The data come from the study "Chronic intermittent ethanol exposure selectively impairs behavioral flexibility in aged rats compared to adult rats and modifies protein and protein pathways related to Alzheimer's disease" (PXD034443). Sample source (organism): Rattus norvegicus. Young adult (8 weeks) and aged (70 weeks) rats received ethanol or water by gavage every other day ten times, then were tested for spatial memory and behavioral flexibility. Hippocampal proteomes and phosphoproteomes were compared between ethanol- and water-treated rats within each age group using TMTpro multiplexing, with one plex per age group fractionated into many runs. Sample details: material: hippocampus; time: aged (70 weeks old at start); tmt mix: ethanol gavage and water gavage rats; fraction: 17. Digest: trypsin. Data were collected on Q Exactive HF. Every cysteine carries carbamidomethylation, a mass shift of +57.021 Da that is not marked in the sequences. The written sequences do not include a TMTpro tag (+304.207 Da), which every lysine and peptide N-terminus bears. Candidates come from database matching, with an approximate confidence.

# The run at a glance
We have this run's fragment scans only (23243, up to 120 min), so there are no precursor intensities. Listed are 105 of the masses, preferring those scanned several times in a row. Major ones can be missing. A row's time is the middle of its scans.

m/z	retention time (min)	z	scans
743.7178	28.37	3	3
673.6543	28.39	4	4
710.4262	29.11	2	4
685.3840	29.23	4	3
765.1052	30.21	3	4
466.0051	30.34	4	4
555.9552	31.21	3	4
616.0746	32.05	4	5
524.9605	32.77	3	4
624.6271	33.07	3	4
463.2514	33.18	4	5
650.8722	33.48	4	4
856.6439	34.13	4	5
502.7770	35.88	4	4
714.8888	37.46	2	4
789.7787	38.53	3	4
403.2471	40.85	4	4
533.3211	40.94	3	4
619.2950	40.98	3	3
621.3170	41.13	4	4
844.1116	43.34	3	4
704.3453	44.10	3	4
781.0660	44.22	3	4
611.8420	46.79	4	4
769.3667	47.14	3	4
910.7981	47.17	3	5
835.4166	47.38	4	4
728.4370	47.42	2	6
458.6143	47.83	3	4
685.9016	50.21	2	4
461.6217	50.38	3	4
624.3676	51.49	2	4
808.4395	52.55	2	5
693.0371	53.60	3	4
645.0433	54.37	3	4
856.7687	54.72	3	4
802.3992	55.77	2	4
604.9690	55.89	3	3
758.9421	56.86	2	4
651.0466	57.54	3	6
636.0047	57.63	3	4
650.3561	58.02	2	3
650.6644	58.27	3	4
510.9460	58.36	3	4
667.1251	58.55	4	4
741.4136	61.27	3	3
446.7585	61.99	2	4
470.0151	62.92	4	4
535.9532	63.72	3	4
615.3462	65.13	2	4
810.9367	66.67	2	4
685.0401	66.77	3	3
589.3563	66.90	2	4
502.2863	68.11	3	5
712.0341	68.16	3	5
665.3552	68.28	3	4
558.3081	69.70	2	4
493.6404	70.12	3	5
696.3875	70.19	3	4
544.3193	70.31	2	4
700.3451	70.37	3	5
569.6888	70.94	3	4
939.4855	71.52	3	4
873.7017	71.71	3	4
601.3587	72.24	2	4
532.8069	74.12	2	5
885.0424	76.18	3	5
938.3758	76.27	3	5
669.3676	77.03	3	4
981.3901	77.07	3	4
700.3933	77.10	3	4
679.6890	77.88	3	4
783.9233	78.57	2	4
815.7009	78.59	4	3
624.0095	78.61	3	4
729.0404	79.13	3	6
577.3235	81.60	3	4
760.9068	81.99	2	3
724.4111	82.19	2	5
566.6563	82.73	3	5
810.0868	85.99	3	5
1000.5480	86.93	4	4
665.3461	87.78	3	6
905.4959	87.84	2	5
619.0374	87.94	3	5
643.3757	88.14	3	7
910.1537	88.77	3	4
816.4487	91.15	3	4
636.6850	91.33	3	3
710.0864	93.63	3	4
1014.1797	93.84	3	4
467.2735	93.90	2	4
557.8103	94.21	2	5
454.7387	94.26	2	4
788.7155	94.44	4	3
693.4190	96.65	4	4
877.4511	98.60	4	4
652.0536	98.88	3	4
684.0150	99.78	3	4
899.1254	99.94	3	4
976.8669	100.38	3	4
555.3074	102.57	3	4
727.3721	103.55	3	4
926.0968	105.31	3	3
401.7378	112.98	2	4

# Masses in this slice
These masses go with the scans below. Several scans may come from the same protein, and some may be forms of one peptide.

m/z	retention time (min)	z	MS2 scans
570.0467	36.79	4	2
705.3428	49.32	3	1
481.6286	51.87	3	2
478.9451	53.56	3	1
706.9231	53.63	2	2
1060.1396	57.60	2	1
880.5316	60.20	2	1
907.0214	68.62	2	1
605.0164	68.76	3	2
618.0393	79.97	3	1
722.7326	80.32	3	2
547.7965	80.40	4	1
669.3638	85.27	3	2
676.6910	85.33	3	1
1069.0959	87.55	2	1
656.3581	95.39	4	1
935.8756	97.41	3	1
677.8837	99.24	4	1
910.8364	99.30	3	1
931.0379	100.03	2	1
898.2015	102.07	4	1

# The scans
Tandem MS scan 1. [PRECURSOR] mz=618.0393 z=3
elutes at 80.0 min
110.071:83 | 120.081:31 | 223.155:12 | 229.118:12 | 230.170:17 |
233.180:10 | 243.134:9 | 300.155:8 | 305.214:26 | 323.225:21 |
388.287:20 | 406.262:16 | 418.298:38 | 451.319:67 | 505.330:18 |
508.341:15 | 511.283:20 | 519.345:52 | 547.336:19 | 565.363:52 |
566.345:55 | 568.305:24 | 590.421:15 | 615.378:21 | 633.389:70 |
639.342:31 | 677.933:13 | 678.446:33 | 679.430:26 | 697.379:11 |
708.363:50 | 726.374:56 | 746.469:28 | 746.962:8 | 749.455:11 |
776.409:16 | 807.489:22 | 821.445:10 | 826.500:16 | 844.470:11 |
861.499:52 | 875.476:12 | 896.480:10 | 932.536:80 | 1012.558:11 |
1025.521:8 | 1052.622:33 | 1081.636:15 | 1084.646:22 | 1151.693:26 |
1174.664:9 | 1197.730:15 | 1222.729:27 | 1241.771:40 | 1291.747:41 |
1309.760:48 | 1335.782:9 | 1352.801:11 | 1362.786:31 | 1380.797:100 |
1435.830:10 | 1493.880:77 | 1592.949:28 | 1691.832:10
Peak identities:
| m/z | ion |
|---|---|
| 932.54 | b6 |
| 633.39 | b3 |
| 451.32 | y1 |
| 861.50 | b5 |
| 565.36 | y2 |
| 418.30 | b1 |
| 678.45 | y3 |
| 746.47 | b4 |
| 305.21 | intact tag |
| 807.49 | y4 |
| 615.38 | b3-H2O |
| 505.33 | b2 |
| 844.47 | b5-NH3 |
| 1174.66 | b8 |
| 300.16 | internal-LDA |
Interpretation: ISQLDALELNK
Confidence: firm
Protein: Peroxisome biogenesis factor 2 (Pex2, P24392)

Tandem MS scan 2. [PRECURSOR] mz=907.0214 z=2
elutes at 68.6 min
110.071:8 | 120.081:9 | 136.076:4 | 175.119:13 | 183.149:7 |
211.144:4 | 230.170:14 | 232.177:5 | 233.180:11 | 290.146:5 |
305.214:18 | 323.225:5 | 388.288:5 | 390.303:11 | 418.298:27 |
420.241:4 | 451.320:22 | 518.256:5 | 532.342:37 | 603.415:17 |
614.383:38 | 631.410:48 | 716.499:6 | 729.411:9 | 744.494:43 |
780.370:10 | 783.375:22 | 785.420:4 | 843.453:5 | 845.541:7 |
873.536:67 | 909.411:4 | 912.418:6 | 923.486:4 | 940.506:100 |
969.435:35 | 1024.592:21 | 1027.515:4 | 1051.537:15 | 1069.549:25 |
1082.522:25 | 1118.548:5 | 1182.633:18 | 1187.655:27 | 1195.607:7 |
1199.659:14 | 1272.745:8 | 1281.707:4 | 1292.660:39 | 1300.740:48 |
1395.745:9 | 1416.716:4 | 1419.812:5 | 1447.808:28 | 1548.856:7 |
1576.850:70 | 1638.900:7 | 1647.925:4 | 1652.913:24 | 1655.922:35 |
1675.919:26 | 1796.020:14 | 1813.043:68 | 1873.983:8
Peak identities:
| m/z | ion |
|---|---|
| 940.51 | y5 |
| 1813.04 | precursor |
| 873.54 | b5 |
| 631.41 | b3 |
| 744.49 | b4 |
| 614.38 | y2 |
| 532.34 | b2 |
| 418.30 | b1 |
| 1069.55 | y6 |
| 451.32 | y1 |
| 1182.63 | y7 |
| 305.21 | intact tag |
| 603.42 | a3 |
| 1051.54 | y6-H2O |
| 1199.66 | b8 |
| 390.30 | a1 |
| 1395.75 | y9 |
| 729.41 | y3 |
| 845.54 | a5 |
| 716.50 | a4 |
| 843.45 | y4 |
| 136.08 | immonium Y |
| 923.49 | y5-NH3 |
| 1281.71 | y8 |
Interpretation: LNVIEPNDYK
Confidence: firm
Protein: gamma-glutamylcyclotransferase (Ggct, D3ZPV8)
Likely interfering peptide: DGKDYIFEVM(ox)DCSM(ox)PLIGEHQVEDR (4+, m/z 906.69): y1 175.12, y2 290.15, y4 518.26, y6 783.38, y7 912.42, y8 969.44, b4 1024.59, y9 1082.52, b5 1187.66, y10 1195.61, y11 1292.66, b6 1300.74, b7 1447.81, b8 1576.85, b9 1675.92

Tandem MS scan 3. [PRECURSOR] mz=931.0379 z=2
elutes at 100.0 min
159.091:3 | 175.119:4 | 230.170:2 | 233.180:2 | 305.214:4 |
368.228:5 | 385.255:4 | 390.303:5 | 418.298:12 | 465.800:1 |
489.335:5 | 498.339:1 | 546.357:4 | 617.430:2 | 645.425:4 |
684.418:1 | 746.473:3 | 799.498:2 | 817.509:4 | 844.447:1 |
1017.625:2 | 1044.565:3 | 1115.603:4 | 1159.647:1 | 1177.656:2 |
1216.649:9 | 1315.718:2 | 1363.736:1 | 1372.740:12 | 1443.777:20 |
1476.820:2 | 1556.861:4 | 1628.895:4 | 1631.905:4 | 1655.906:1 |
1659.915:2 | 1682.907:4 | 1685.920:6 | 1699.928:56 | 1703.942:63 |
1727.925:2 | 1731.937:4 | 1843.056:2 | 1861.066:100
Peak identities:
| m/z | ion |
|---|---|
| 1861.07 | precursor |
| 1443.78 | y13 |
| 1372.74 | y12 |
| 418.30 | b1 |
| 1216.65 | y10 |
| 489.34 | b2 |
| 390.30 | a1 |
| 368.23 | y3-NH3 |
| 385.26 | y3 |
| 645.43 | b4 |
| 175.12 | y1 |
| 305.21 | intact tag |
| 817.51 | b6 |
| 1115.60 | y9 |
| 546.36 | b3 |
| 746.47 | b5 |
| 1044.57 | y8 |
| 159.09 | immonium W |
| 799.50 | b6-H2O |
| 1315.72 | y11 |
| 1177.66 | b9 |
| 1476.82 | b11 |
| 617.43 | a4 |
| 1017.63 | b8 |
| 684.42 | y5 |
| 1363.74 | b10 |
| 498.34 | y4 |
| 844.45 | y6 |
| 1159.65 | b9-H2O |
Interpretation: LAGVTALSCWLPLR
Confidence: firm
Protein: Acyl-protein thioesterase 1 (Lypla1, P70470)

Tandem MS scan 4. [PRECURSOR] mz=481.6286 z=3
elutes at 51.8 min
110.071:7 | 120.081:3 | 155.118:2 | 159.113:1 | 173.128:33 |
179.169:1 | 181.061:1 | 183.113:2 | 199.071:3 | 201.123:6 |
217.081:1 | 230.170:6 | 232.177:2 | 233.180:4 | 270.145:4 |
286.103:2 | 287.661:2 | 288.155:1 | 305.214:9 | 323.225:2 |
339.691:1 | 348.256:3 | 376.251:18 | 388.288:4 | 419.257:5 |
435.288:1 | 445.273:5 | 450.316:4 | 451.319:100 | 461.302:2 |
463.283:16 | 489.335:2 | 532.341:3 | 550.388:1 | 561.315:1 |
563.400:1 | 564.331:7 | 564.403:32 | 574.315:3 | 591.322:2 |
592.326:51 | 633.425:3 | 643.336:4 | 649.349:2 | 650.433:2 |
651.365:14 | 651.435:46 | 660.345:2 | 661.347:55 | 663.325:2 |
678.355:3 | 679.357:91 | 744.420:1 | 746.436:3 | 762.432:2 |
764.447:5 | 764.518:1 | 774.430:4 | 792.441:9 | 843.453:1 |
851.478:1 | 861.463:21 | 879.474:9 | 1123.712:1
Peak identities:
| m/z | ion |
|---|---|
| 451.32 | y1 |
| 679.36 | b4 |
| 661.35 | b4-H2O |
| 592.33 | b3 |
| 651.44 | y3 |
| 173.13 | internal-SI-CO |
| 564.40 | y2 |
| 861.46 | b6-H2O |
| 376.25 | b1 |
| 463.28 | b2 |
| 651.37 | a4 |
| 792.44 | b5 |
| 305.21 | intact tag |
| 879.47 | b6 |
| 564.33 | a3 |
| 201.12 | internal-SI |
| 764.45 | a5 |
| 445.27 | b2-H2O |
| 774.43 | b5-H2O |
| 270.15 | internal-SIS-H2O |
| 574.32 | b3-H2O |
| 633.43 | y3-H2O |
| 199.07 | internal-SE-H2O |
| 348.26 | a1 |
| 183.11 | internal-SI-H2O |
| 764.52 | y4 |
| 435.29 | a2 |
| 288.16 | internal-SIS |
| 217.08 | internal-SE |
| 851.48 | a6 |
Interpretation: ASESISLK
Confidence: firm
Protein: LIM domain 7 (Lmo7, A0ABK0LP56)

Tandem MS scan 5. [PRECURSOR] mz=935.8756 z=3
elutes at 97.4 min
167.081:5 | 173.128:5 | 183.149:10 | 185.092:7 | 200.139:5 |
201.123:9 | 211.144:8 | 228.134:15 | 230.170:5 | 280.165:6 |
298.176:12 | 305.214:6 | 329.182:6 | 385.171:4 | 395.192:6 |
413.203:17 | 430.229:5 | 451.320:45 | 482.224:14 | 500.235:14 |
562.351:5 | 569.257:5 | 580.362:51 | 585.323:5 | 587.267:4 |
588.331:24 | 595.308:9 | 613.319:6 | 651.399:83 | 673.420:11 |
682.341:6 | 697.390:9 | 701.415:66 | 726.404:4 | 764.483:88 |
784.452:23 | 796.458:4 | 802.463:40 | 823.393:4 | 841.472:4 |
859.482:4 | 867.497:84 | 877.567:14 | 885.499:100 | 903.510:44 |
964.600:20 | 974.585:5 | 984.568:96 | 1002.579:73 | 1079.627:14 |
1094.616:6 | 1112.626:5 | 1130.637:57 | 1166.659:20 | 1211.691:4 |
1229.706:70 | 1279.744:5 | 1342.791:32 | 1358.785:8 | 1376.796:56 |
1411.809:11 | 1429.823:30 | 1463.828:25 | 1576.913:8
Peak identities:
| m/z | ion |
|---|---|
| 885.50 | b6-H2O |
| 984.57 | b7-H2O |
| 764.48 | y4 |
| 651.40 | y3 |
| 1002.58 | b7 |
| 1229.71 | b9 |
| 701.42 | b4 |
| 1130.64 | b8 |
| 1376.80 | y10 |
| 580.36 | y2 |
| 451.32 | y1 |
| 903.51 | b6 |
| 802.46 | b5 |
| 1342.79 | b10 |
| 1429.82 | b11 |
| 1463.83 | y11 |
| 588.33 | b3 |
| 784.45 | b5-H2O |
| 1166.66 | y8 |
| 964.60 | y6 |
| 413.20 | internal-PLSD |
| 228.13 | internal-VQ |
| 877.57 | y5 |
| 1079.63 | y7 |
| 500.24 | internal-PLSDS |
| 298.18 | internal-LSP |
| 1411.81 | b11-H2O |
| 673.42 | a4 |
| 183.15 | internal-PL-CO |
| 201.12 | internal-TV |
| 1358.79 | y10-H2O |
| 1576.91 | y12 |
| 211.14 | internal-PL |
| 185.09 | internal-SP |
| 329.18 | internal-TVQ |
| 280.17 | internal-LSP-H2O |
| 613.32 | internal-PLSDSI |
| 305.21 | intact tag |
| 974.59 | a7 |
| 562.35 | y2-H2O |
| 200.14 | internal-VQ-CO |
| 1112.63 | b8-H2O |
| 173.13 | internal-TV-CO |
| 430.23 | internal-TTVQ |
| 1279.74 | y9 |
| 167.08 | internal-SP-H2O |
| 1211.69 | b9-H2O |
Interpretation: EPGITTVQVLSPLSDSILAEK
Confidence: firm
Protein: Transmembrane protein 132B (Tmem132b, A0A0G2K3D9)

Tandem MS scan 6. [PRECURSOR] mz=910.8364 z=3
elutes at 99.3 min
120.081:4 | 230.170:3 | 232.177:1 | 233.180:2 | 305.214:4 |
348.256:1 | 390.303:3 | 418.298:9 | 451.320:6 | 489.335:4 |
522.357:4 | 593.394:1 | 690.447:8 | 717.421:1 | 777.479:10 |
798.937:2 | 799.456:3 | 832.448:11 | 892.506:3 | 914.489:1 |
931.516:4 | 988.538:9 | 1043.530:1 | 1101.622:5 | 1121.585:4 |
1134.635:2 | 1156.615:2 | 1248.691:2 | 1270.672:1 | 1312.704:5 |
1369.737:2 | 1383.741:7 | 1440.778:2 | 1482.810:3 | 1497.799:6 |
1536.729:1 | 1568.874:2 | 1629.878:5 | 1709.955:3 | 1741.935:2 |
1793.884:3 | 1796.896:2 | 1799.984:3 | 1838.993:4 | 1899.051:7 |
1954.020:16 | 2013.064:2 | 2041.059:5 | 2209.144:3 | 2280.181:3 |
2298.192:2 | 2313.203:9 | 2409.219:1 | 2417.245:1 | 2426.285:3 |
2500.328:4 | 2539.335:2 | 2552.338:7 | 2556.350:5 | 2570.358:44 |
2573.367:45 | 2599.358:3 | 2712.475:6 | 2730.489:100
Peak identities:
| m/z | ion |
|---|---|
| 2730.49 | precursor |
| 1954.02 | b17 |
| 832.45 | b6 |
| 777.48 | y5 |
| 2313.20 | y21 |
| 418.30 | b1 |
| 988.54 | b8 |
| 690.45 | y4 |
| 1899.05 | y16 |
| 1383.74 | y11 |
| 451.32 | y1 |
| 2041.06 | b18 |
| 1101.62 | b9 |
| 1312.70 | y10 |
| 1629.88 | y13 |
| 489.34 | b2 |
| 305.21 | intact tag |
| 120.08 | immonium F |
| 931.52 | b7 |
| 1121.59 | y20++ |
| 522.36 | y2 |
| 1838.99 | b16 |
| 1799.98 | y15 |
| 1482.81 | y12 |
| 892.51 | y6 |
| 390.30 | a1 |
| 2209.14 | b20 |
| 2280.18 | b21 |
| 1156.62 | y8 |
| 2013.06 | a18 |
| 1248.69 | b10 |
| 1043.53 | y7 |
| 717.42 | b5 |
| 914.49 | b7-NH3 |
| 593.39 | y3 |
Interpretation: LAGGNDVGIFVAGVLEDSPAAK plus a sodium ion in place of a proton (+21.982 Da), site not determined
Confidence: good
Protein: Tight junction protein ZO-1 (Tjp1, A0A0G2K2P5)

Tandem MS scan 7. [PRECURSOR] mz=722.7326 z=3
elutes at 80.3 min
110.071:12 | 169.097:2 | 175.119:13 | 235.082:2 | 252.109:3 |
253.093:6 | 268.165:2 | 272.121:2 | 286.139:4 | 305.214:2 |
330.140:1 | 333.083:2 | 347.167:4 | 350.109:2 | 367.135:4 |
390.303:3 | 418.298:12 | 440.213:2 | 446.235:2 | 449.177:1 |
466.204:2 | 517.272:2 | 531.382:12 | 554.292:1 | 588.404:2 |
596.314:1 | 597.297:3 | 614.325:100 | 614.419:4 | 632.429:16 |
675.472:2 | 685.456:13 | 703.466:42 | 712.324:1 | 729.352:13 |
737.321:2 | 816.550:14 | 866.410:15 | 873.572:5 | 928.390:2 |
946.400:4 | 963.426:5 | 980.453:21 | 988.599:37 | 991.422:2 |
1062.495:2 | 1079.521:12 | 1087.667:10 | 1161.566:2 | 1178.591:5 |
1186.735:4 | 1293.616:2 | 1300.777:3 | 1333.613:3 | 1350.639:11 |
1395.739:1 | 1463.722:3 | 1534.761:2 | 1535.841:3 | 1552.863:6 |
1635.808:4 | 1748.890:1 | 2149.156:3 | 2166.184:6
Peak identities:
| m/z | ion |
|---|---|
| 614.33 | y6 |
| 703.47 | b4 |
| 988.60 | b7 |
| 980.45 | y9 |
| 632.43 | b3 |
| 866.41 | y8 |
| 816.55 | b5 |
| 175.12 | y1 |
| 729.35 | y7 |
| 685.46 | b4-H2O |
| 110.07 | immonium H |
| 531.38 | b2 |
| 418.30 | b1 |
| 1079.52 | y10 |
| 1350.64 | y13 |
| 1087.67 | b8 |
| 253.09 | internal-HD |
| 1552.86 | b12 |
| 2166.18 | precursor |
| 1178.59 | y11 |
| 873.57 | b6 |
| 963.43 | y9-NH3 |
| 1186.74 | b9 |
| 367.14 | internal-NHD |
| 1635.81 | y16 |
| 347.17 | y3 |
| 614.42 | b3-H2O |
| 286.14 | internal-IGD |
| 597.30 | y6-NH3 |
| 1300.78 | b10 |
| 252.11 | internal-NH |
| 1333.61 | y13-NH3 |
| 1535.84 | b12-NH3 |
| 390.30 | a1 |
| 1463.72 | y14 |
| 1062.50 | y10-NH3 |
| 1293.62 | y12 |
| 268.17 | internal-PAV |
| 1534.76 | y15 |
| 446.24 | y4 |
| 517.27 | y5 |
| 440.21 | internal-PAVGD |
| 466.20 | internal-VNHD |
| 169.10 | internal-PA |
| 305.21 | intact tag |
| 675.47 | a4 |
| 1161.57 | y11-NH3 |
| 596.31 | y6-H2O |
| 1748.89 | y17 |
| 712.32 | y7-NH3 |
| 330.14 | y3-NH3 |
Interpretation: LITAIGDVVNHDPAVGDR
Confidence: firm
Protein: Glycogen phosphorylase, muscle form (Pygm, P09812)

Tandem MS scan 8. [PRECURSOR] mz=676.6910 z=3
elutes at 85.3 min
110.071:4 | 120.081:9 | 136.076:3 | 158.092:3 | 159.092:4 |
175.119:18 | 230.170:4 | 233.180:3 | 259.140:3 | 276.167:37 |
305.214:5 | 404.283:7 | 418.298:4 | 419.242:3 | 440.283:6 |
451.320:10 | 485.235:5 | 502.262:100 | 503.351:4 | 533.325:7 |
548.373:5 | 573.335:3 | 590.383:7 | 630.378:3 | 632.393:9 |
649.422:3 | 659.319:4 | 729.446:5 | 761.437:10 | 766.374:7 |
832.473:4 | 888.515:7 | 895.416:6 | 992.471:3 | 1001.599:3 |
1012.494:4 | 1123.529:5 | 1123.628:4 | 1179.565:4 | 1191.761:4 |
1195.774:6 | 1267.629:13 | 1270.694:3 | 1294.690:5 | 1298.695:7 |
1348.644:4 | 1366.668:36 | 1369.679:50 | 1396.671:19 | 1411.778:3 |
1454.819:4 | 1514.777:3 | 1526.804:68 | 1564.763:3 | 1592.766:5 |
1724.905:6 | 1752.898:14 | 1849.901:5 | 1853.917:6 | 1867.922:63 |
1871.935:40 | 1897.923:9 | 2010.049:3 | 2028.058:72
Peak identities: no assignments
Interpretation: unidentified

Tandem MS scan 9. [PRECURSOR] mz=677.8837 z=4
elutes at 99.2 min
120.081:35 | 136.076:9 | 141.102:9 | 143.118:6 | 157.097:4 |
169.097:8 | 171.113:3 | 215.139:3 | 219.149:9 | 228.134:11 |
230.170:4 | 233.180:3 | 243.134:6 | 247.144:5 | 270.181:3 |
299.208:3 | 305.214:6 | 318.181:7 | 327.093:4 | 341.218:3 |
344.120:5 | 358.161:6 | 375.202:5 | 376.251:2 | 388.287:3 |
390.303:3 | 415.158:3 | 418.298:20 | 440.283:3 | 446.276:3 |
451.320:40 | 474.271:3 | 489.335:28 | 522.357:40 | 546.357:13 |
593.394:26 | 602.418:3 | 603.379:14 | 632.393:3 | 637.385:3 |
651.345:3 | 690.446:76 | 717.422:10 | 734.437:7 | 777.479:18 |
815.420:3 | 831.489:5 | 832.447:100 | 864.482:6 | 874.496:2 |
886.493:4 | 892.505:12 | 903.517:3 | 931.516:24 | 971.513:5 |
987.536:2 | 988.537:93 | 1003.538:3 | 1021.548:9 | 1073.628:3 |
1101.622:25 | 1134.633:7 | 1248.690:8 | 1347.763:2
Against scan 6, the neutral mass is about 21.98 Da lighter. The peaks in common include that scan's b9, b10, y1, y2, y3, y4, y5 and y6. Shifted by that mass: scan 6's y7 to 1021.55, y8 to 1134.63.
Peak identities:
| m/z | ion |
|---|---|
| 832.45 | b6 |
| 988.54 | b8 |
| 690.45 | y4 |
| 522.36 | y2 |
| 451.32 | y1 |
| 120.08 | immonium F |
| 489.34 | b2 |
| 593.39 | y3 |
| 1101.62 | b9 |
| 931.52 | b7 |
| 418.30 | b1 |
| 777.48 | y5 |
| 603.38 | b4 |
| 546.36 | b3 |
| 892.51 | y6 |
| 228.13 | internal-VAG |
| 717.42 | b5 |
| 1021.55 | y7 |
| 141.10 | internal-PA-CO |
| 219.15 | internal-FV-CO |
| 1248.69 | b10 |
| 169.10 | internal-PA |
| 1134.63 | y8 |
| 318.18 | internal-GIF |
| 243.13 | internal-LE |
| 305.21 | intact tag |
| 358.16 | internal-LED |
| 143.12 | internal-GI-CO |
| 375.20 | internal-FVAG |
| 971.51 | b8-NH3 |
| 344.12 | internal-GGND |
| 247.14 | internal-FV |
| 157.10 | internal-VG |
| 341.22 | internal-AGVL |
| 171.11 | internal-GI |
| 270.18 | internal-VGI |
| 815.42 | b6-NH3 |
| 390.30 | a1 |
| 903.52 | a7 |
| 1003.54 | y7-H2O |
| 215.14 | internal-LE-CO |
| 1073.63 | a9 |
| 874.50 | y6-H2O |
| 1347.76 | b11 |
Interpretation: LAGGNDVGIFVAGVLEDSPAAK
Confidence: firm
Protein: Tight junction protein ZO-1 (Tjp1, A0A0G2K2P5)

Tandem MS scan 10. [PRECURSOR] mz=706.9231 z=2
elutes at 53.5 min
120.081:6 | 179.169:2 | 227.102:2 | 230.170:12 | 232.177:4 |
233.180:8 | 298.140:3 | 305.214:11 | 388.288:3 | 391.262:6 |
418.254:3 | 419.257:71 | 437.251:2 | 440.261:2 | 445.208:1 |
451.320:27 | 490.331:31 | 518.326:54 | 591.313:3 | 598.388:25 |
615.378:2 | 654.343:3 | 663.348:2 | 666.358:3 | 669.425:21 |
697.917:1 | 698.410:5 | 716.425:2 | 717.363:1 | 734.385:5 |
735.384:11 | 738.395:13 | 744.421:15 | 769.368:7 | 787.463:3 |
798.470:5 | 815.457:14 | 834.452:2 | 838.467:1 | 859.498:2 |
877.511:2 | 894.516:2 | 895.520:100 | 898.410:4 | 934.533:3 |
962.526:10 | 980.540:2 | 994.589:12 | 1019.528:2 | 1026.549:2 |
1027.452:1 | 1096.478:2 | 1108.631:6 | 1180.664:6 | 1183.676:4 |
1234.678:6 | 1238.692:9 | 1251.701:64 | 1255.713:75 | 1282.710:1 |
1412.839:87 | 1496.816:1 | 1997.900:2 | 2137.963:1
Peak identities:
| m/z | ion |
|---|---|
| 895.52 | y5 |
| 1412.84 | precursor |
| 419.26 | b1 |
| 518.33 | b2 |
| 490.33 | a2 |
| 451.32 | y1 |
| 598.39 | y2 |
| 669.43 | y3 |
| 744.42 | b4 |
| 815.46 | b5 |
| 994.59 | y6 |
| 305.21 | intact tag |
| 962.53 | b6 |
| 391.26 | a1 |
| 120.08 | immonium F |
| 798.47 | y4 |
| 698.41 | precursor-NH3++ |
| 298.14 | internal-PEA |
| 787.46 | a5 |
| 934.53 | a6 |
| 716.43 | a4 |
| 877.51 | y5-H2O |
| 227.10 | internal-PE |
| 615.38 | b3 |
| 445.21 | internal-PEAF |
| 697.92 | precursor-H2O++ |
Interpretation: NVPEAFK
Confidence: firm
Protein: WW domain-binding protein 2 (Wbp2, Q8R478)

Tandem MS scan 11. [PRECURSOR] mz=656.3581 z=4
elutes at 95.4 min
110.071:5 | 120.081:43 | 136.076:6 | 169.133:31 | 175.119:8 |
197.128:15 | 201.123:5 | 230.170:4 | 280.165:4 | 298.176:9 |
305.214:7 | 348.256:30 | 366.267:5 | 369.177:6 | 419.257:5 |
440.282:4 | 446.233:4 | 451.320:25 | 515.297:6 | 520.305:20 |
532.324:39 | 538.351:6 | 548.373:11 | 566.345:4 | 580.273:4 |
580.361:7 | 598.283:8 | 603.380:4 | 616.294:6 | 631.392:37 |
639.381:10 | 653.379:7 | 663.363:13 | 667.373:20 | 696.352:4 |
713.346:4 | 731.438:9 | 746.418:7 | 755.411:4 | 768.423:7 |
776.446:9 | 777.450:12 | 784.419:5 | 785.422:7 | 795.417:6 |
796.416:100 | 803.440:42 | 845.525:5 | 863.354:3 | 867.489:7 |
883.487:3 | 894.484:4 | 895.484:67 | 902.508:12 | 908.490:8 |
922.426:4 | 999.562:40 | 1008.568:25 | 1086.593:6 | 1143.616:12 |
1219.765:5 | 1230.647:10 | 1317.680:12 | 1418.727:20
Peak identities:
| m/z | ion |
|---|---|
| 796.42 | b4 |
| 895.48 | b5 |
| 120.08 | immonium F |
| 803.44 | y7 |
| 999.56 | y9 |
| 532.32 | y4 |
| 631.39 | y5 |
| 169.13 | internal-PV-CO |
| 1008.57 | b6 |
| 520.31 | b2 |
| 667.37 | b3 |
| 1418.73 | y14 |
| 197.13 | internal-PV |
| 902.51 | y8 |
| 1143.62 | y11 |
| 1317.68 | y13 |
| 1230.65 | y12 |
| 639.38 | a3 |
| 298.18 | internal-PVT |
| 175.12 | y1 |
| 867.49 | a5 |
| 305.21 | intact tag |
| 768.42 | a4 |
| 746.42 | y6 |
| 1086.59 | y10 |
| 369.18 | internal-PVGD |
| 515.30 | y4-NH3 |
| 201.12 | internal-VT |
| 419.26 | b1 |
| 280.17 | internal-PVT-H2O |
Interpretation: NTFEVIPVTSSGSPVGDVPFIR
Confidence: firm
Protein: Disco-interacting protein 2 homolog B (Dip2b, A0ABK0M0J6)

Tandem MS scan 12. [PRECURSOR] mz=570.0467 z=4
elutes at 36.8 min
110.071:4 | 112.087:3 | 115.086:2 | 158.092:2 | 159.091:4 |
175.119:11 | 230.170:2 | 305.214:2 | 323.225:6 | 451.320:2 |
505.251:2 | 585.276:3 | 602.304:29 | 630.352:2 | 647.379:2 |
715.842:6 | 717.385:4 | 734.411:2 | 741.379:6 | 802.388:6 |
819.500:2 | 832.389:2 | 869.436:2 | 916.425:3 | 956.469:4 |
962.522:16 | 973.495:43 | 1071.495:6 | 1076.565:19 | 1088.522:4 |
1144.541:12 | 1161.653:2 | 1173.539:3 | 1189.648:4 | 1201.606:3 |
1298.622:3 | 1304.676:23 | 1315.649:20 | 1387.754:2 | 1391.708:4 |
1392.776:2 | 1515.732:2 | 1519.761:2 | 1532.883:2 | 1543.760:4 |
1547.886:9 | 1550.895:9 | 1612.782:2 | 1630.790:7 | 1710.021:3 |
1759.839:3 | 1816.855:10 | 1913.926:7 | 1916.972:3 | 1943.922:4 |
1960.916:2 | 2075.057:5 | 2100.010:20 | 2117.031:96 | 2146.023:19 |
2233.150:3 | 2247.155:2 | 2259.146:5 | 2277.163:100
Peak identities:
| m/z | ion |
|---|---|
| 2277.16 | precursor |
| 973.50 | y8 |
| 602.30 | y5 |
| 1304.68 | b9 |
| 1315.65 | y11 |
| 1076.57 | b7 |
| 962.52 | b6 |
| 175.12 | y1 |
| 1816.86 | y16 |
| 1630.79 | y14 |
| 1071.50 | y9-NH3 |
| 715.84 | y12++ |
| 741.38 | y6-NH3 |
| 1088.52 | y9 |
| 1543.76 | y13 |
| 159.09 | immonium W |
| 1189.65 | b8 |
| 956.47 | y8-NH3 |
| 717.39 | b4-NH3 |
| 1391.71 | b10 |
| 112.09 | immonium R-NH3 |
| 1916.97 | b15 |
| 1759.84 | y15 |
| 1201.61 | y10 |
| 1298.62 | y11-NH3 |
| 585.28 | y5-NH3 |
| 158.09 | y1-NH3 |
| 505.25 | y4 |
| 647.38 | b3 |
| 630.35 | b3-NH3 |
| 1161.65 | a8 |
| 869.44 | y7-NH3 |
| 1612.78 | y14-H2O |
| 305.21 | intact tag |
| 1519.76 | b11 |
| 734.41 | b4 |
Interpretation: RGESLDNLDSQRPGSWR
Confidence: firm
Protein: LIM domain 7 (Lmo7, A0ABK0LP56)

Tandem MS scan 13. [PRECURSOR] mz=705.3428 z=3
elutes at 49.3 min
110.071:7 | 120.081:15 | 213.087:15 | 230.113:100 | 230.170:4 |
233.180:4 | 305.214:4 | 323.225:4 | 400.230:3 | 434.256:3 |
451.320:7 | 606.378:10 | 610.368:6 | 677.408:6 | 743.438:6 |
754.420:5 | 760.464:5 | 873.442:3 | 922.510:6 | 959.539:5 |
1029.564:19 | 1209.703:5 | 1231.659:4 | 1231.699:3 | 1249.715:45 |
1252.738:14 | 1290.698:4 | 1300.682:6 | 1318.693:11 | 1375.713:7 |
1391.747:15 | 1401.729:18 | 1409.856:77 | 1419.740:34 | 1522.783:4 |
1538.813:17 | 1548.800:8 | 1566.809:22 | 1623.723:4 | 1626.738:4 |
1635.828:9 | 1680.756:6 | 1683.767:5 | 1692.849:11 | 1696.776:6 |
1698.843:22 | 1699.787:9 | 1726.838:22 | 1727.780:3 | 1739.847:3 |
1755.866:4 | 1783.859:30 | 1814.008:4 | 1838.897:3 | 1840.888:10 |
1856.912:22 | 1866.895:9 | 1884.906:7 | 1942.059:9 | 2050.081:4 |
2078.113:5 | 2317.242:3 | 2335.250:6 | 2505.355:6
Peak identities:
| m/z | ion |
|---|---|
| 230.11 | y2 |
| 1419.74 | b11 |
| 1783.86 | b14 |
| 1698.84 | a13 |
| 1726.84 | b13 |
| 1566.81 | b12 |
| 1856.91 | a15 |
| 1029.56 | b7 |
| 1401.73 | b11-H2O |
| 1538.81 | a12 |
| 120.08 | immonium F |
| 213.09 | y2-NH3 |
| 1391.75 | a11 |
| 1318.69 | b10 |
| 1866.90 | b15-H2O |
| 1548.80 | b12-H2O |
| 1884.91 | b15 |
| 743.44 | b4-NH3 |
| 1680.76 | y16 |
| 1300.68 | b10-H2O |
| 760.46 | b4 |
| 1755.87 | a14 |
| 1231.66 | b9 |
| 305.21 | intact tag |
| 1290.70 | a10 |
| 434.26 | b1 |
Interpretation: EGLRPGDTTSTFCGTPN
Confidence: firm
Protein: Protein kinase C iota type (Prkci, F1M7Y5)

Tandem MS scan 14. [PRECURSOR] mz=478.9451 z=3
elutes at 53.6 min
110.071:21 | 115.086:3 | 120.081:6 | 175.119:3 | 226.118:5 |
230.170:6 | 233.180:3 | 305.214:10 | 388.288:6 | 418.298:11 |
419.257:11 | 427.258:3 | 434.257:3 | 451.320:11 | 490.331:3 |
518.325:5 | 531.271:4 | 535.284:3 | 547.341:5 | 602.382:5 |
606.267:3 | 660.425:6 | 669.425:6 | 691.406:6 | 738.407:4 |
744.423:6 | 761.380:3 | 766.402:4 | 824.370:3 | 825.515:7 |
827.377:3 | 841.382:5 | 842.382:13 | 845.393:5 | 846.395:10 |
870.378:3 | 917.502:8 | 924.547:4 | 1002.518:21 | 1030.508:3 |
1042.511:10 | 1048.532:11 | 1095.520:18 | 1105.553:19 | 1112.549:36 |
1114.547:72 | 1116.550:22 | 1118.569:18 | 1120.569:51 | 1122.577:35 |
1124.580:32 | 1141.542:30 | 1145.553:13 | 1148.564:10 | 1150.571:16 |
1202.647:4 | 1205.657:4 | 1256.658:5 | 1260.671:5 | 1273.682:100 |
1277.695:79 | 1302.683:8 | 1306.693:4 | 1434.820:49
Peak identities:
| m/z | ion |
|---|---|
| 1434.82 | precursor |
| 451.32 | y1 |
| 419.26 | b1 |
| 305.21 | intact tag |
| 917.50 | y5 |
| 669.43 | y3 |
| 120.08 | immonium F |
| 518.33 | b2 |
| 766.40 | b4 |
| 738.41 | a4 |
| 490.33 | a2 |
Interpretation: NVPEAFK, carrying a sodium ion in place of a proton (+21.982 Da) at an undetermined site
Confidence: speculative
Protein: WW domain-binding protein 2 (Wbp2, Q8R478), if the peptide is right

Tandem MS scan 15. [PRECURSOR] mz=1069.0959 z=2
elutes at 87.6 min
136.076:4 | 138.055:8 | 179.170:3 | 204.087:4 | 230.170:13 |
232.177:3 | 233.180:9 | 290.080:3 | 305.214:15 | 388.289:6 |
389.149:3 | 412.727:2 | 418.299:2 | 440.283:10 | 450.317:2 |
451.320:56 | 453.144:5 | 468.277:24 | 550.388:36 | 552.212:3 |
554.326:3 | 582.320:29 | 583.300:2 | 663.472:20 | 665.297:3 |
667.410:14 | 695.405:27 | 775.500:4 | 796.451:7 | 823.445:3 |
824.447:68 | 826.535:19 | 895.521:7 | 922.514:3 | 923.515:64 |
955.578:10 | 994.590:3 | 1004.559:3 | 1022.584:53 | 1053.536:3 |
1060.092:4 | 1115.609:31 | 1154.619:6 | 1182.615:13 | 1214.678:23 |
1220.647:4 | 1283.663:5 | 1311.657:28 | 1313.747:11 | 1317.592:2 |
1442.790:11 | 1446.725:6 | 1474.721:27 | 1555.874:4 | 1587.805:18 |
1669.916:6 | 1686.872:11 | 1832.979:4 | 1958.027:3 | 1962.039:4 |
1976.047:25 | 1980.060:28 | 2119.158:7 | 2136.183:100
Peak identities:
| m/z | ion |
|---|---|
| 824.45 | b4 |
| 923.52 | b5 |
| 451.32 | y1 |
| 1022.58 | b6 |
| 550.39 | y2 |
| 1115.61 | y6 |
| 582.32 | b2 |
| 1311.66 | b8 |
| 695.41 | b3 |
| 1474.72 | b9 |
| 468.28 | b1 |
| 1214.68 | y7 |
| 663.47 | y3 |
| 826.54 | y4 |
| 1587.81 | b10 |
| 305.21 | intact tag |
| 667.41 | a3 |
| 1182.62 | b7 |
| 1442.79 | y9 |
| 1313.75 | y8 |
| 1686.87 | b11 |
| 955.58 | y5 |
| 440.28 | a1 |
| 796.45 | a4 |
| 895.52 | a5 |
| 1446.73 | a9 |
| 1154.62 | a7 |
| 1669.92 | y11 |
| 1283.66 | a8 |
| 453.14 | internal-CEY |
| 136.08 | immonium Y |
| 1060.09 | precursor-H2O++ |
| 1555.87 | y10 |
| 290.08 | internal-CE |
| 554.33 | a2 |
| 994.59 | a6 |
| 389.15 | internal-VCE |
| 552.21 | internal-VCEY |
Interpretation: YNIEVVCEYIVK
Confidence: firm
Protein: Eukaryotic translation initiation factor 2 subunit 3, X-linked (Eif2s3, P81795) (or a close relative)

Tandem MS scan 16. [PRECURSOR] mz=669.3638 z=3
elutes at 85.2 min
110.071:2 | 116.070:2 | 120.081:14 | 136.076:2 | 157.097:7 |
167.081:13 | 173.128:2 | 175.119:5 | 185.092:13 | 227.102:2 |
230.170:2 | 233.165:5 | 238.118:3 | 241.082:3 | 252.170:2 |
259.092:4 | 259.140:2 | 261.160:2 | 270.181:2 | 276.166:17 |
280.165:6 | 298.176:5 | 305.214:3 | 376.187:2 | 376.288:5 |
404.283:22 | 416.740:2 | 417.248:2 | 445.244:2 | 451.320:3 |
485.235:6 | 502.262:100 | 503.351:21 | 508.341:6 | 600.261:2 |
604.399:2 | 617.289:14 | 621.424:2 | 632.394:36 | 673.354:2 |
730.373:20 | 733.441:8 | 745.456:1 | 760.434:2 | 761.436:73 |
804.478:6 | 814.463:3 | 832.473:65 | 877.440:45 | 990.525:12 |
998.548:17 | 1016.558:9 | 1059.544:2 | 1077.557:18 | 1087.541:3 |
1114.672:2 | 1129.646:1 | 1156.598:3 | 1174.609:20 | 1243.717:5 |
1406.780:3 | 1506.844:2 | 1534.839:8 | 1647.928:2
Peak identities:
| m/z | ion |
|---|---|
| 502.26 | y4 |
| 761.44 | b4 |
| 832.47 | b5 |
| 877.44 | y7 |
| 632.39 | b3 |
| 404.28 | b1 |
| 503.35 | b2 |
| 1174.61 | y10 |
| 730.37 | y6 |
| 1077.56 | y9 |
| 276.17 | y2 |
| 998.55 | b7-H2O |
| 617.29 | y5 |
| 120.08 | immonium F |
| 167.08 | internal-PS-H2O |
| 185.09 | internal-PS |
| 990.53 | y8 |
| 1016.56 | b7 |
| 733.44 | a4 |
| 157.10 | internal-PS-CO |
| 485.24 | y4-NH3 |
| 280.17 | internal-PSI-H2O |
| 804.48 | a5 |
| 376.29 | a1 |
| 175.12 | y1 |
| 233.17 | internal-IF-CO |
| 298.18 | internal-PSI |
| 259.09 | internal-EE |
| 814.46 | b5-H2O |
| 305.21 | intact tag |
| 1156.60 | y10-H2O |
| 241.08 | internal-EE-H2O |
| 604.40 | a3 |
| 261.16 | internal-IF |
| 673.35 | internal-PSIFLD |
| 445.24 | internal-PSIF |
| 259.14 | y2-NH3 |
| 227.10 | internal-PE |
| 600.26 | y5-NH3 |
| 376.19 | internal-FLD |
| 1059.54 | y9-H2O |
| 1129.65 | b8 |
Interpretation: VVEEAPSIFLDPETR
Confidence: firm
Protein: Propionyl-CoA carboxylase alpha chain, mitochondrial (Pcca, P14882)

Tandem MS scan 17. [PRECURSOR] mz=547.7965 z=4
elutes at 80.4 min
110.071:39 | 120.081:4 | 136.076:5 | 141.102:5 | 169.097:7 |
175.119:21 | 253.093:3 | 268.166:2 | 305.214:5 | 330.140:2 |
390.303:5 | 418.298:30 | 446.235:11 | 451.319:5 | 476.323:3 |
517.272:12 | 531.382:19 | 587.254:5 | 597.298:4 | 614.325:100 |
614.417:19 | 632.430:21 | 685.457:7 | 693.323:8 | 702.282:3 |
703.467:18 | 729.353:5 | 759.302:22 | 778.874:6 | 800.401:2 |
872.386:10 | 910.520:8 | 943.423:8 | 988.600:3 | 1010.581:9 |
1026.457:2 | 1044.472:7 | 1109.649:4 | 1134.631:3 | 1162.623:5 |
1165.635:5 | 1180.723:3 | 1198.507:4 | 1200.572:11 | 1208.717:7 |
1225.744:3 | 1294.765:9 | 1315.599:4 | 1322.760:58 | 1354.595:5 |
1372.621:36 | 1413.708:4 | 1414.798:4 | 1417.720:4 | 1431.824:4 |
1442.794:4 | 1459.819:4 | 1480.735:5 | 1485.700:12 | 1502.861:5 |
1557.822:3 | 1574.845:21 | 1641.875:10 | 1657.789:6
Compared with scan 7, this peptide measures about 21.98 Da heavier. Shared peaks include scan 7's b2, b3, b4, y1, y4, y5, y6 and y7. Shifted by that mass: that scan's b7 to 1010.58, b8 to 1109.65, b9 to 1208.72, b10 to 1322.76, b12 to 1574.85.
Peak identities:
| m/z | ion |
|---|---|
| 614.33 | y6 |
| 1322.76 | b10 |
| 110.07 | immonium H |
| 1372.62 | y13 |
| 418.30 | b1 |
| 175.12 | y1 |
| 632.43 | b3 |
| 1574.85 | b12 |
| 614.42 | b3-H2O |
| 531.38 | b2 |
| 703.47 | b4 |
| 517.27 | y5 |
| 1485.70 | y14 |
| 446.24 | y4 |
| 1010.58 | b7 |
| 1294.77 | a10 |
| 169.10 | internal-PA |
| 1208.72 | b9 |
| 685.46 | b4-H2O |
| 1657.79 | y16 |
| 778.87 | y15++ |
| 729.35 | y7 |
| 305.21 | intact tag |
| 141.10 | internal-PA-CO |
| 390.30 | a1 |
| 1431.82 | a11 |
| 1459.82 | b11 |
| 1109.65 | b8 |
| 1442.79 | b11-NH3 |
| 1315.60 | y12 |
| 597.30 | y6-NH3 |
| 253.09 | internal-HD |
| 1557.82 | b12-NH3 |
| 1180.72 | a9 |
| 268.17 | internal-PAV |
| 330.14 | y3-NH3 |
Interpretation: LITAIGDVVNHDPAVGDR with a sodium ion in place of a proton (+21.982 Da); the site is not settled
Confidence: good
Protein: Glycogen phosphorylase, muscle form (Pygm, P09812)

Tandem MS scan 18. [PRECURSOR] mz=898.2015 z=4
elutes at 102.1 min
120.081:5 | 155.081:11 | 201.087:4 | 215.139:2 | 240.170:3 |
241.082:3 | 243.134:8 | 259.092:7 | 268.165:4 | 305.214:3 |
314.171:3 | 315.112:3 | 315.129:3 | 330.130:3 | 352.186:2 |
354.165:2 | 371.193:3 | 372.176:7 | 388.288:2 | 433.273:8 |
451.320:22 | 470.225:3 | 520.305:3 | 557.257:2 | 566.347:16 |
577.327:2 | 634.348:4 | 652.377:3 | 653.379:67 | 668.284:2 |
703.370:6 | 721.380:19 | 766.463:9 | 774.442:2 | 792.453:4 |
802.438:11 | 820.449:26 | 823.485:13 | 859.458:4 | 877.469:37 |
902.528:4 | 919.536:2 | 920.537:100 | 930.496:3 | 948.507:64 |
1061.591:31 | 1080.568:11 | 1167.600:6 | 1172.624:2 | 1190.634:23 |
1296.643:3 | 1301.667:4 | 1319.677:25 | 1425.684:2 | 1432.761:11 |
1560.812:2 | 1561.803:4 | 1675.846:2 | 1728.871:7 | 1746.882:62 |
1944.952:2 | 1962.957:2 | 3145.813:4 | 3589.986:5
Peak identities:
| m/z | ion |
|---|---|
| 920.54 | y6 |
| 653.38 | y3 |
| 948.51 | b8 |
| 1746.88 | b15 |
| 877.47 | b7 |
| 1061.59 | b9 |
| 820.45 | b6 |
| 1319.68 | b11 |
| 1190.63 | b10 |
| 451.32 | y1 |
| 721.38 | b5 |
| 566.35 | y2 |
| 823.49 | y5 |
| 1080.57 | y7 |
| 155.08 | internal-PG |
| 802.44 | b6-H2O |
| 1432.76 | b12 |
| 766.46 | y4 |
| 243.13 | internal-LE |
| 433.27 | b1 |
| 259.09 | internal-EE |
| 1728.87 | b15-H2O |
| 372.18 | internal-LEE |
| 703.37 | b5-H2O |
| 1167.60 | y8 |
| 120.08 | immonium F |
| 201.09 | internal-AE |
| 634.35 | b4 |
| 859.46 | b7-H2O |
| 268.17 | internal-PGI |
| 902.53 | y6-H2O |
| 1561.80 | b13 |
| 1301.67 | b11-H2O |
| 792.45 | a6 |
| 930.50 | b8-H2O |
| 315.11 | internal-CPG |
| 1296.64 | y9 |
| 305.21 | intact tag |
| 371.19 | internal-GALE |
| 314.17 | internal-ALE |
| 241.08 | internal-EE-H2O |
| 470.23 | internal-PGISD |
| 330.13 | internal-AEE |
| 520.31 | b2 |
| 315.13 | internal-ENA |
| 577.33 | b3 |
| 354.17 | internal-LEE-H2O |
| 1675.85 | b14 |
| 1425.68 | y10 |
| 215.14 | internal-LE-CO |
| 1962.96 | b17-H2O |
| 1172.62 | b10-H2O |
Interpretation: QSGGSVGALEELENAFSLAEESCPGISDK
Confidence: firm
Protein: non-specific serine/threonine protein kinase (Stk25, A0A8I5ZQ80)

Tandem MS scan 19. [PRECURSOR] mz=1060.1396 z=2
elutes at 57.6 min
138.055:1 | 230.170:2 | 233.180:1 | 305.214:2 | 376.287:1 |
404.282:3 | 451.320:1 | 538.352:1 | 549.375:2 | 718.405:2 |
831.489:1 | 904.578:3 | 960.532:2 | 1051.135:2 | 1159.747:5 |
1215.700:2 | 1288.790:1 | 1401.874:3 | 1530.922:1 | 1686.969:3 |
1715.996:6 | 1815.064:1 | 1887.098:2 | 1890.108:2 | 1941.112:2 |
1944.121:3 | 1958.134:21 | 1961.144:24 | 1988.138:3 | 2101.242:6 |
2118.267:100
Peak identities:
| m/z | ion |
|---|---|
| 1716.00 | y13 |
| 1159.75 | y8 |
| 404.28 | b1 |
| 904.58 | y6 |
| 1401.87 | y10 |
| 960.53 | b6 |
| 1051.14 | precursor-H2O++ |
| 1215.70 | b8 |
| 718.41 | b4 |
| 305.21 | intact tag |
| 1288.79 | y9 |
| 376.29 | a1 |
| 1530.92 | y11 |
| 538.35 | y2 |
| 451.32 | y1 |
| 831.49 | b5 |
Interpretation: VGQEIEVRPGIVSK
Confidence: firm
Protein: Eukaryotic translation initiation factor 2 subunit 3, X-linked (Eif2s3, P81795) (or a close relative)

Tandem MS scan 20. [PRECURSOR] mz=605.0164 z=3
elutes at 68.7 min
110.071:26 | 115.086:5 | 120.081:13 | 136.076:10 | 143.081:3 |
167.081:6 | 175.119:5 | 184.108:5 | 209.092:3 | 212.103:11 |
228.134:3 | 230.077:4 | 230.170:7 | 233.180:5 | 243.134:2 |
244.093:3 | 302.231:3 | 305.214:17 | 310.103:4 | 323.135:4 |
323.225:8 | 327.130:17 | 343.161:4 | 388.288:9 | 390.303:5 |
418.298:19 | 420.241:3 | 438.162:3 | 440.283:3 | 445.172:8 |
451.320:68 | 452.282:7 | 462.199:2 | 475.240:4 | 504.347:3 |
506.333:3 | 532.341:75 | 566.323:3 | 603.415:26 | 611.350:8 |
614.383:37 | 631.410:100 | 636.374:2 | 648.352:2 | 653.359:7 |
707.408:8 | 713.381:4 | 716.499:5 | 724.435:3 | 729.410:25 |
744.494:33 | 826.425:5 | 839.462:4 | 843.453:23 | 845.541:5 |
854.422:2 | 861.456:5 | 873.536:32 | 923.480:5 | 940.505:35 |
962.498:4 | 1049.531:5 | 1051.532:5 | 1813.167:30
The same neutral mass as scan 2, in a different charge state and at about the same time. Recurring here: that scan's b3, b4, b5, y1, y2, y3, y4 and y5.
Peak identities:
| m/z | ion |
|---|---|
| 631.41 | b3 |
| 532.34 | b2 |
| 451.32 | y1 |
| 614.38 | y2 |
| 940.51 | y5 |
| 744.49 | b4 |
| 873.54 | b5 |
| 603.42 | a3 |
| 729.41 | y3 |
| 843.45 | y4 |
| 418.30 | b1 |
| 327.13 | internal-PND |
| 305.21 | intact tag |
| 212.10 | internal-PN |
| 136.08 | immonium Y |
| 390.30 | a1 |
| 923.48 | y5-NH3 |
| 845.54 | a5 |
| 1051.53 | y6-H2O |
| 184.11 | internal-PN-CO |
| 716.50 | a4 |
| 826.43 | y4-NH3 |
| 230.08 | internal-ND |
| 504.35 | a2 |
| 243.13 | internal-IE |
Interpretation: LNVIEPNDYK
Confidence: firm
Protein: gamma-glutamylcyclotransferase (Ggct, D3ZPV8)

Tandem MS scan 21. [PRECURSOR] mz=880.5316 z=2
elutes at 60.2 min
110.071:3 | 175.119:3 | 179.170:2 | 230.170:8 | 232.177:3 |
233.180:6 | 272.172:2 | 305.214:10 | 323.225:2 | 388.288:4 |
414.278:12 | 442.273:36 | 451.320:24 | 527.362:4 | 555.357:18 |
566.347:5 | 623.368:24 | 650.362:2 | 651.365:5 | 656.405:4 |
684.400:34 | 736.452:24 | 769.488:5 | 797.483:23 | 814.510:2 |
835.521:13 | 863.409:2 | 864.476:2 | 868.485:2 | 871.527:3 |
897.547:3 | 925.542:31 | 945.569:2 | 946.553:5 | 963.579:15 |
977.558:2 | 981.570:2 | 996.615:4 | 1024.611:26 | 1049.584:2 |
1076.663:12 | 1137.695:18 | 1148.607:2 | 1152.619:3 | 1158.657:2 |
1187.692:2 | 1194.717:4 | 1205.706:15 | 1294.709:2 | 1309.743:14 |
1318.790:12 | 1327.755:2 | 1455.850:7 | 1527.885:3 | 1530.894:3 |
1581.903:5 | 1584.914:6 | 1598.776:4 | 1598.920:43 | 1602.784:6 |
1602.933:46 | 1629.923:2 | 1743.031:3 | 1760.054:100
Peak identities:
| m/z | ion |
|---|---|
| 1760.05 | precursor |
| 442.27 | b1 |
| 684.40 | b3 |
| 925.54 | b5 |
| 1024.61 | b6 |
| 451.32 | y1 |
| 736.45 | y4 |
| 623.37 | y3 |
| 797.48 | b4 |
| 555.36 | b2 |
| 1137.70 | b7 |
| 1205.71 | y8 |
| 963.58 | y6 |
| 1309.74 | b9 |
| 835.52 | y5 |
| 1318.79 | y9 |
| 1076.66 | y7 |
| 414.28 | a1 |
| 305.21 | intact tag |
| 566.35 | y2 |
| 769.49 | a4 |
| 946.55 | y6-NH3 |
| 527.36 | a2 |
| 996.62 | a6 |
| 1194.72 | b8 |
| 656.41 | a3 |
| 871.53 | precursor-H2O++ |
| 897.55 | a5 |
| 110.07 | immonium H |
| 1187.69 | y8-H2O |
| 945.57 | y6-H2O |
Interpretation: HIEIQVLGDK
Confidence: firm
Protein: Propionyl-CoA carboxylase alpha chain, mitochondrial (Pcca, P14882)

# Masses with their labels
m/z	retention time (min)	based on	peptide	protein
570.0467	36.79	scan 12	RGESLDNLDSQRPGSWR	Lmo7
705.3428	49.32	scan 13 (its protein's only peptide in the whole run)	EGLRPGDTTSTFCGTPN	Prkci (rests on one peptide)
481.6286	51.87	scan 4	ASESISLK	Lmo7
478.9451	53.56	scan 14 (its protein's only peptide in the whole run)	NVPEAFK, carrying a sodium ion in place of a proton (+21.982 Da) at an undetermined site (only a guess)	Wbp2, if the peptide is right (rests on one peptide)
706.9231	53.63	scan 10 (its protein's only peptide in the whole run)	NVPEAFK	Wbp2 (rests on one peptide)
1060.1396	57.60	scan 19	VGQEIEVRPGIVSK	Eif2s3 (or a close relative)
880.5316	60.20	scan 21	HIEIQVLGDK	Pcca
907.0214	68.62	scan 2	LNVIEPNDYK	Ggct
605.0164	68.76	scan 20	LNVIEPNDYK	Ggct
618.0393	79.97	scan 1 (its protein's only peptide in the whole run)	ISQLDALELNK	Pex2 (rests on one peptide)
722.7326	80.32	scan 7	LITAIGDVVNHDPAVGDR	Pygm
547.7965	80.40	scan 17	LITAIGDVVNHDPAVGDR, carrying a sodium ion in place of a proton (+21.982 Da) at an undetermined site	Pygm
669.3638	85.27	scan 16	VVEEAPSIFLDPETR	Pcca
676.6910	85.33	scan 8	unassigned	-
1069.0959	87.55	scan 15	YNIEVVCEYIVK	Eif2s3 (or a close relative)
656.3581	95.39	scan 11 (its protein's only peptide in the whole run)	NTFEVIPVTSSGSPVGDVPFIR	Dip2b (rests on one peptide)
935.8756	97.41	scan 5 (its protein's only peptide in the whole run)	EPGITTVQVLSPLSDSILAEK	Tmem132b (rests on one peptide)
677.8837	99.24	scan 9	LAGGNDVGIFVAGVLEDSPAAK	Tjp1
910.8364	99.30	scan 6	LAGGNDVGIFVAGVLEDSPAAK, carrying a sodium ion in place of a proton (+21.982 Da) at an undetermined site	Tjp1
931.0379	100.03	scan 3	LAGVTALSCWLPLR	Lypla1
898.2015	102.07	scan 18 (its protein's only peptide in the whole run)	QSGGSVGALEELENAFSLAEESCPGISDK	Stk25 (rests on one peptide)

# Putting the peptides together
- Scans 4 and 12: 2 peptides of LIM domain 7 (Lmo7, A0ABK0LP56). These scans cover residues 1211-1218 and 1560-1576 of its 1729 residues.
- Scans 15 and 19: 2 peptides of Eukaryotic translation initiation factor 2 subunit 3, X-linked (Eif2s3, P81795). These scans cover residues 230-241 and 290-303 of its 472 residues. Each could also come from a close relative.
- Scans 16 and 21: 2 peptides of Propionyl-CoA carboxylase alpha chain, mitochondrial (Pcca, P14882). These scans cover residues 278-287 and 308-322 of its 737 residues.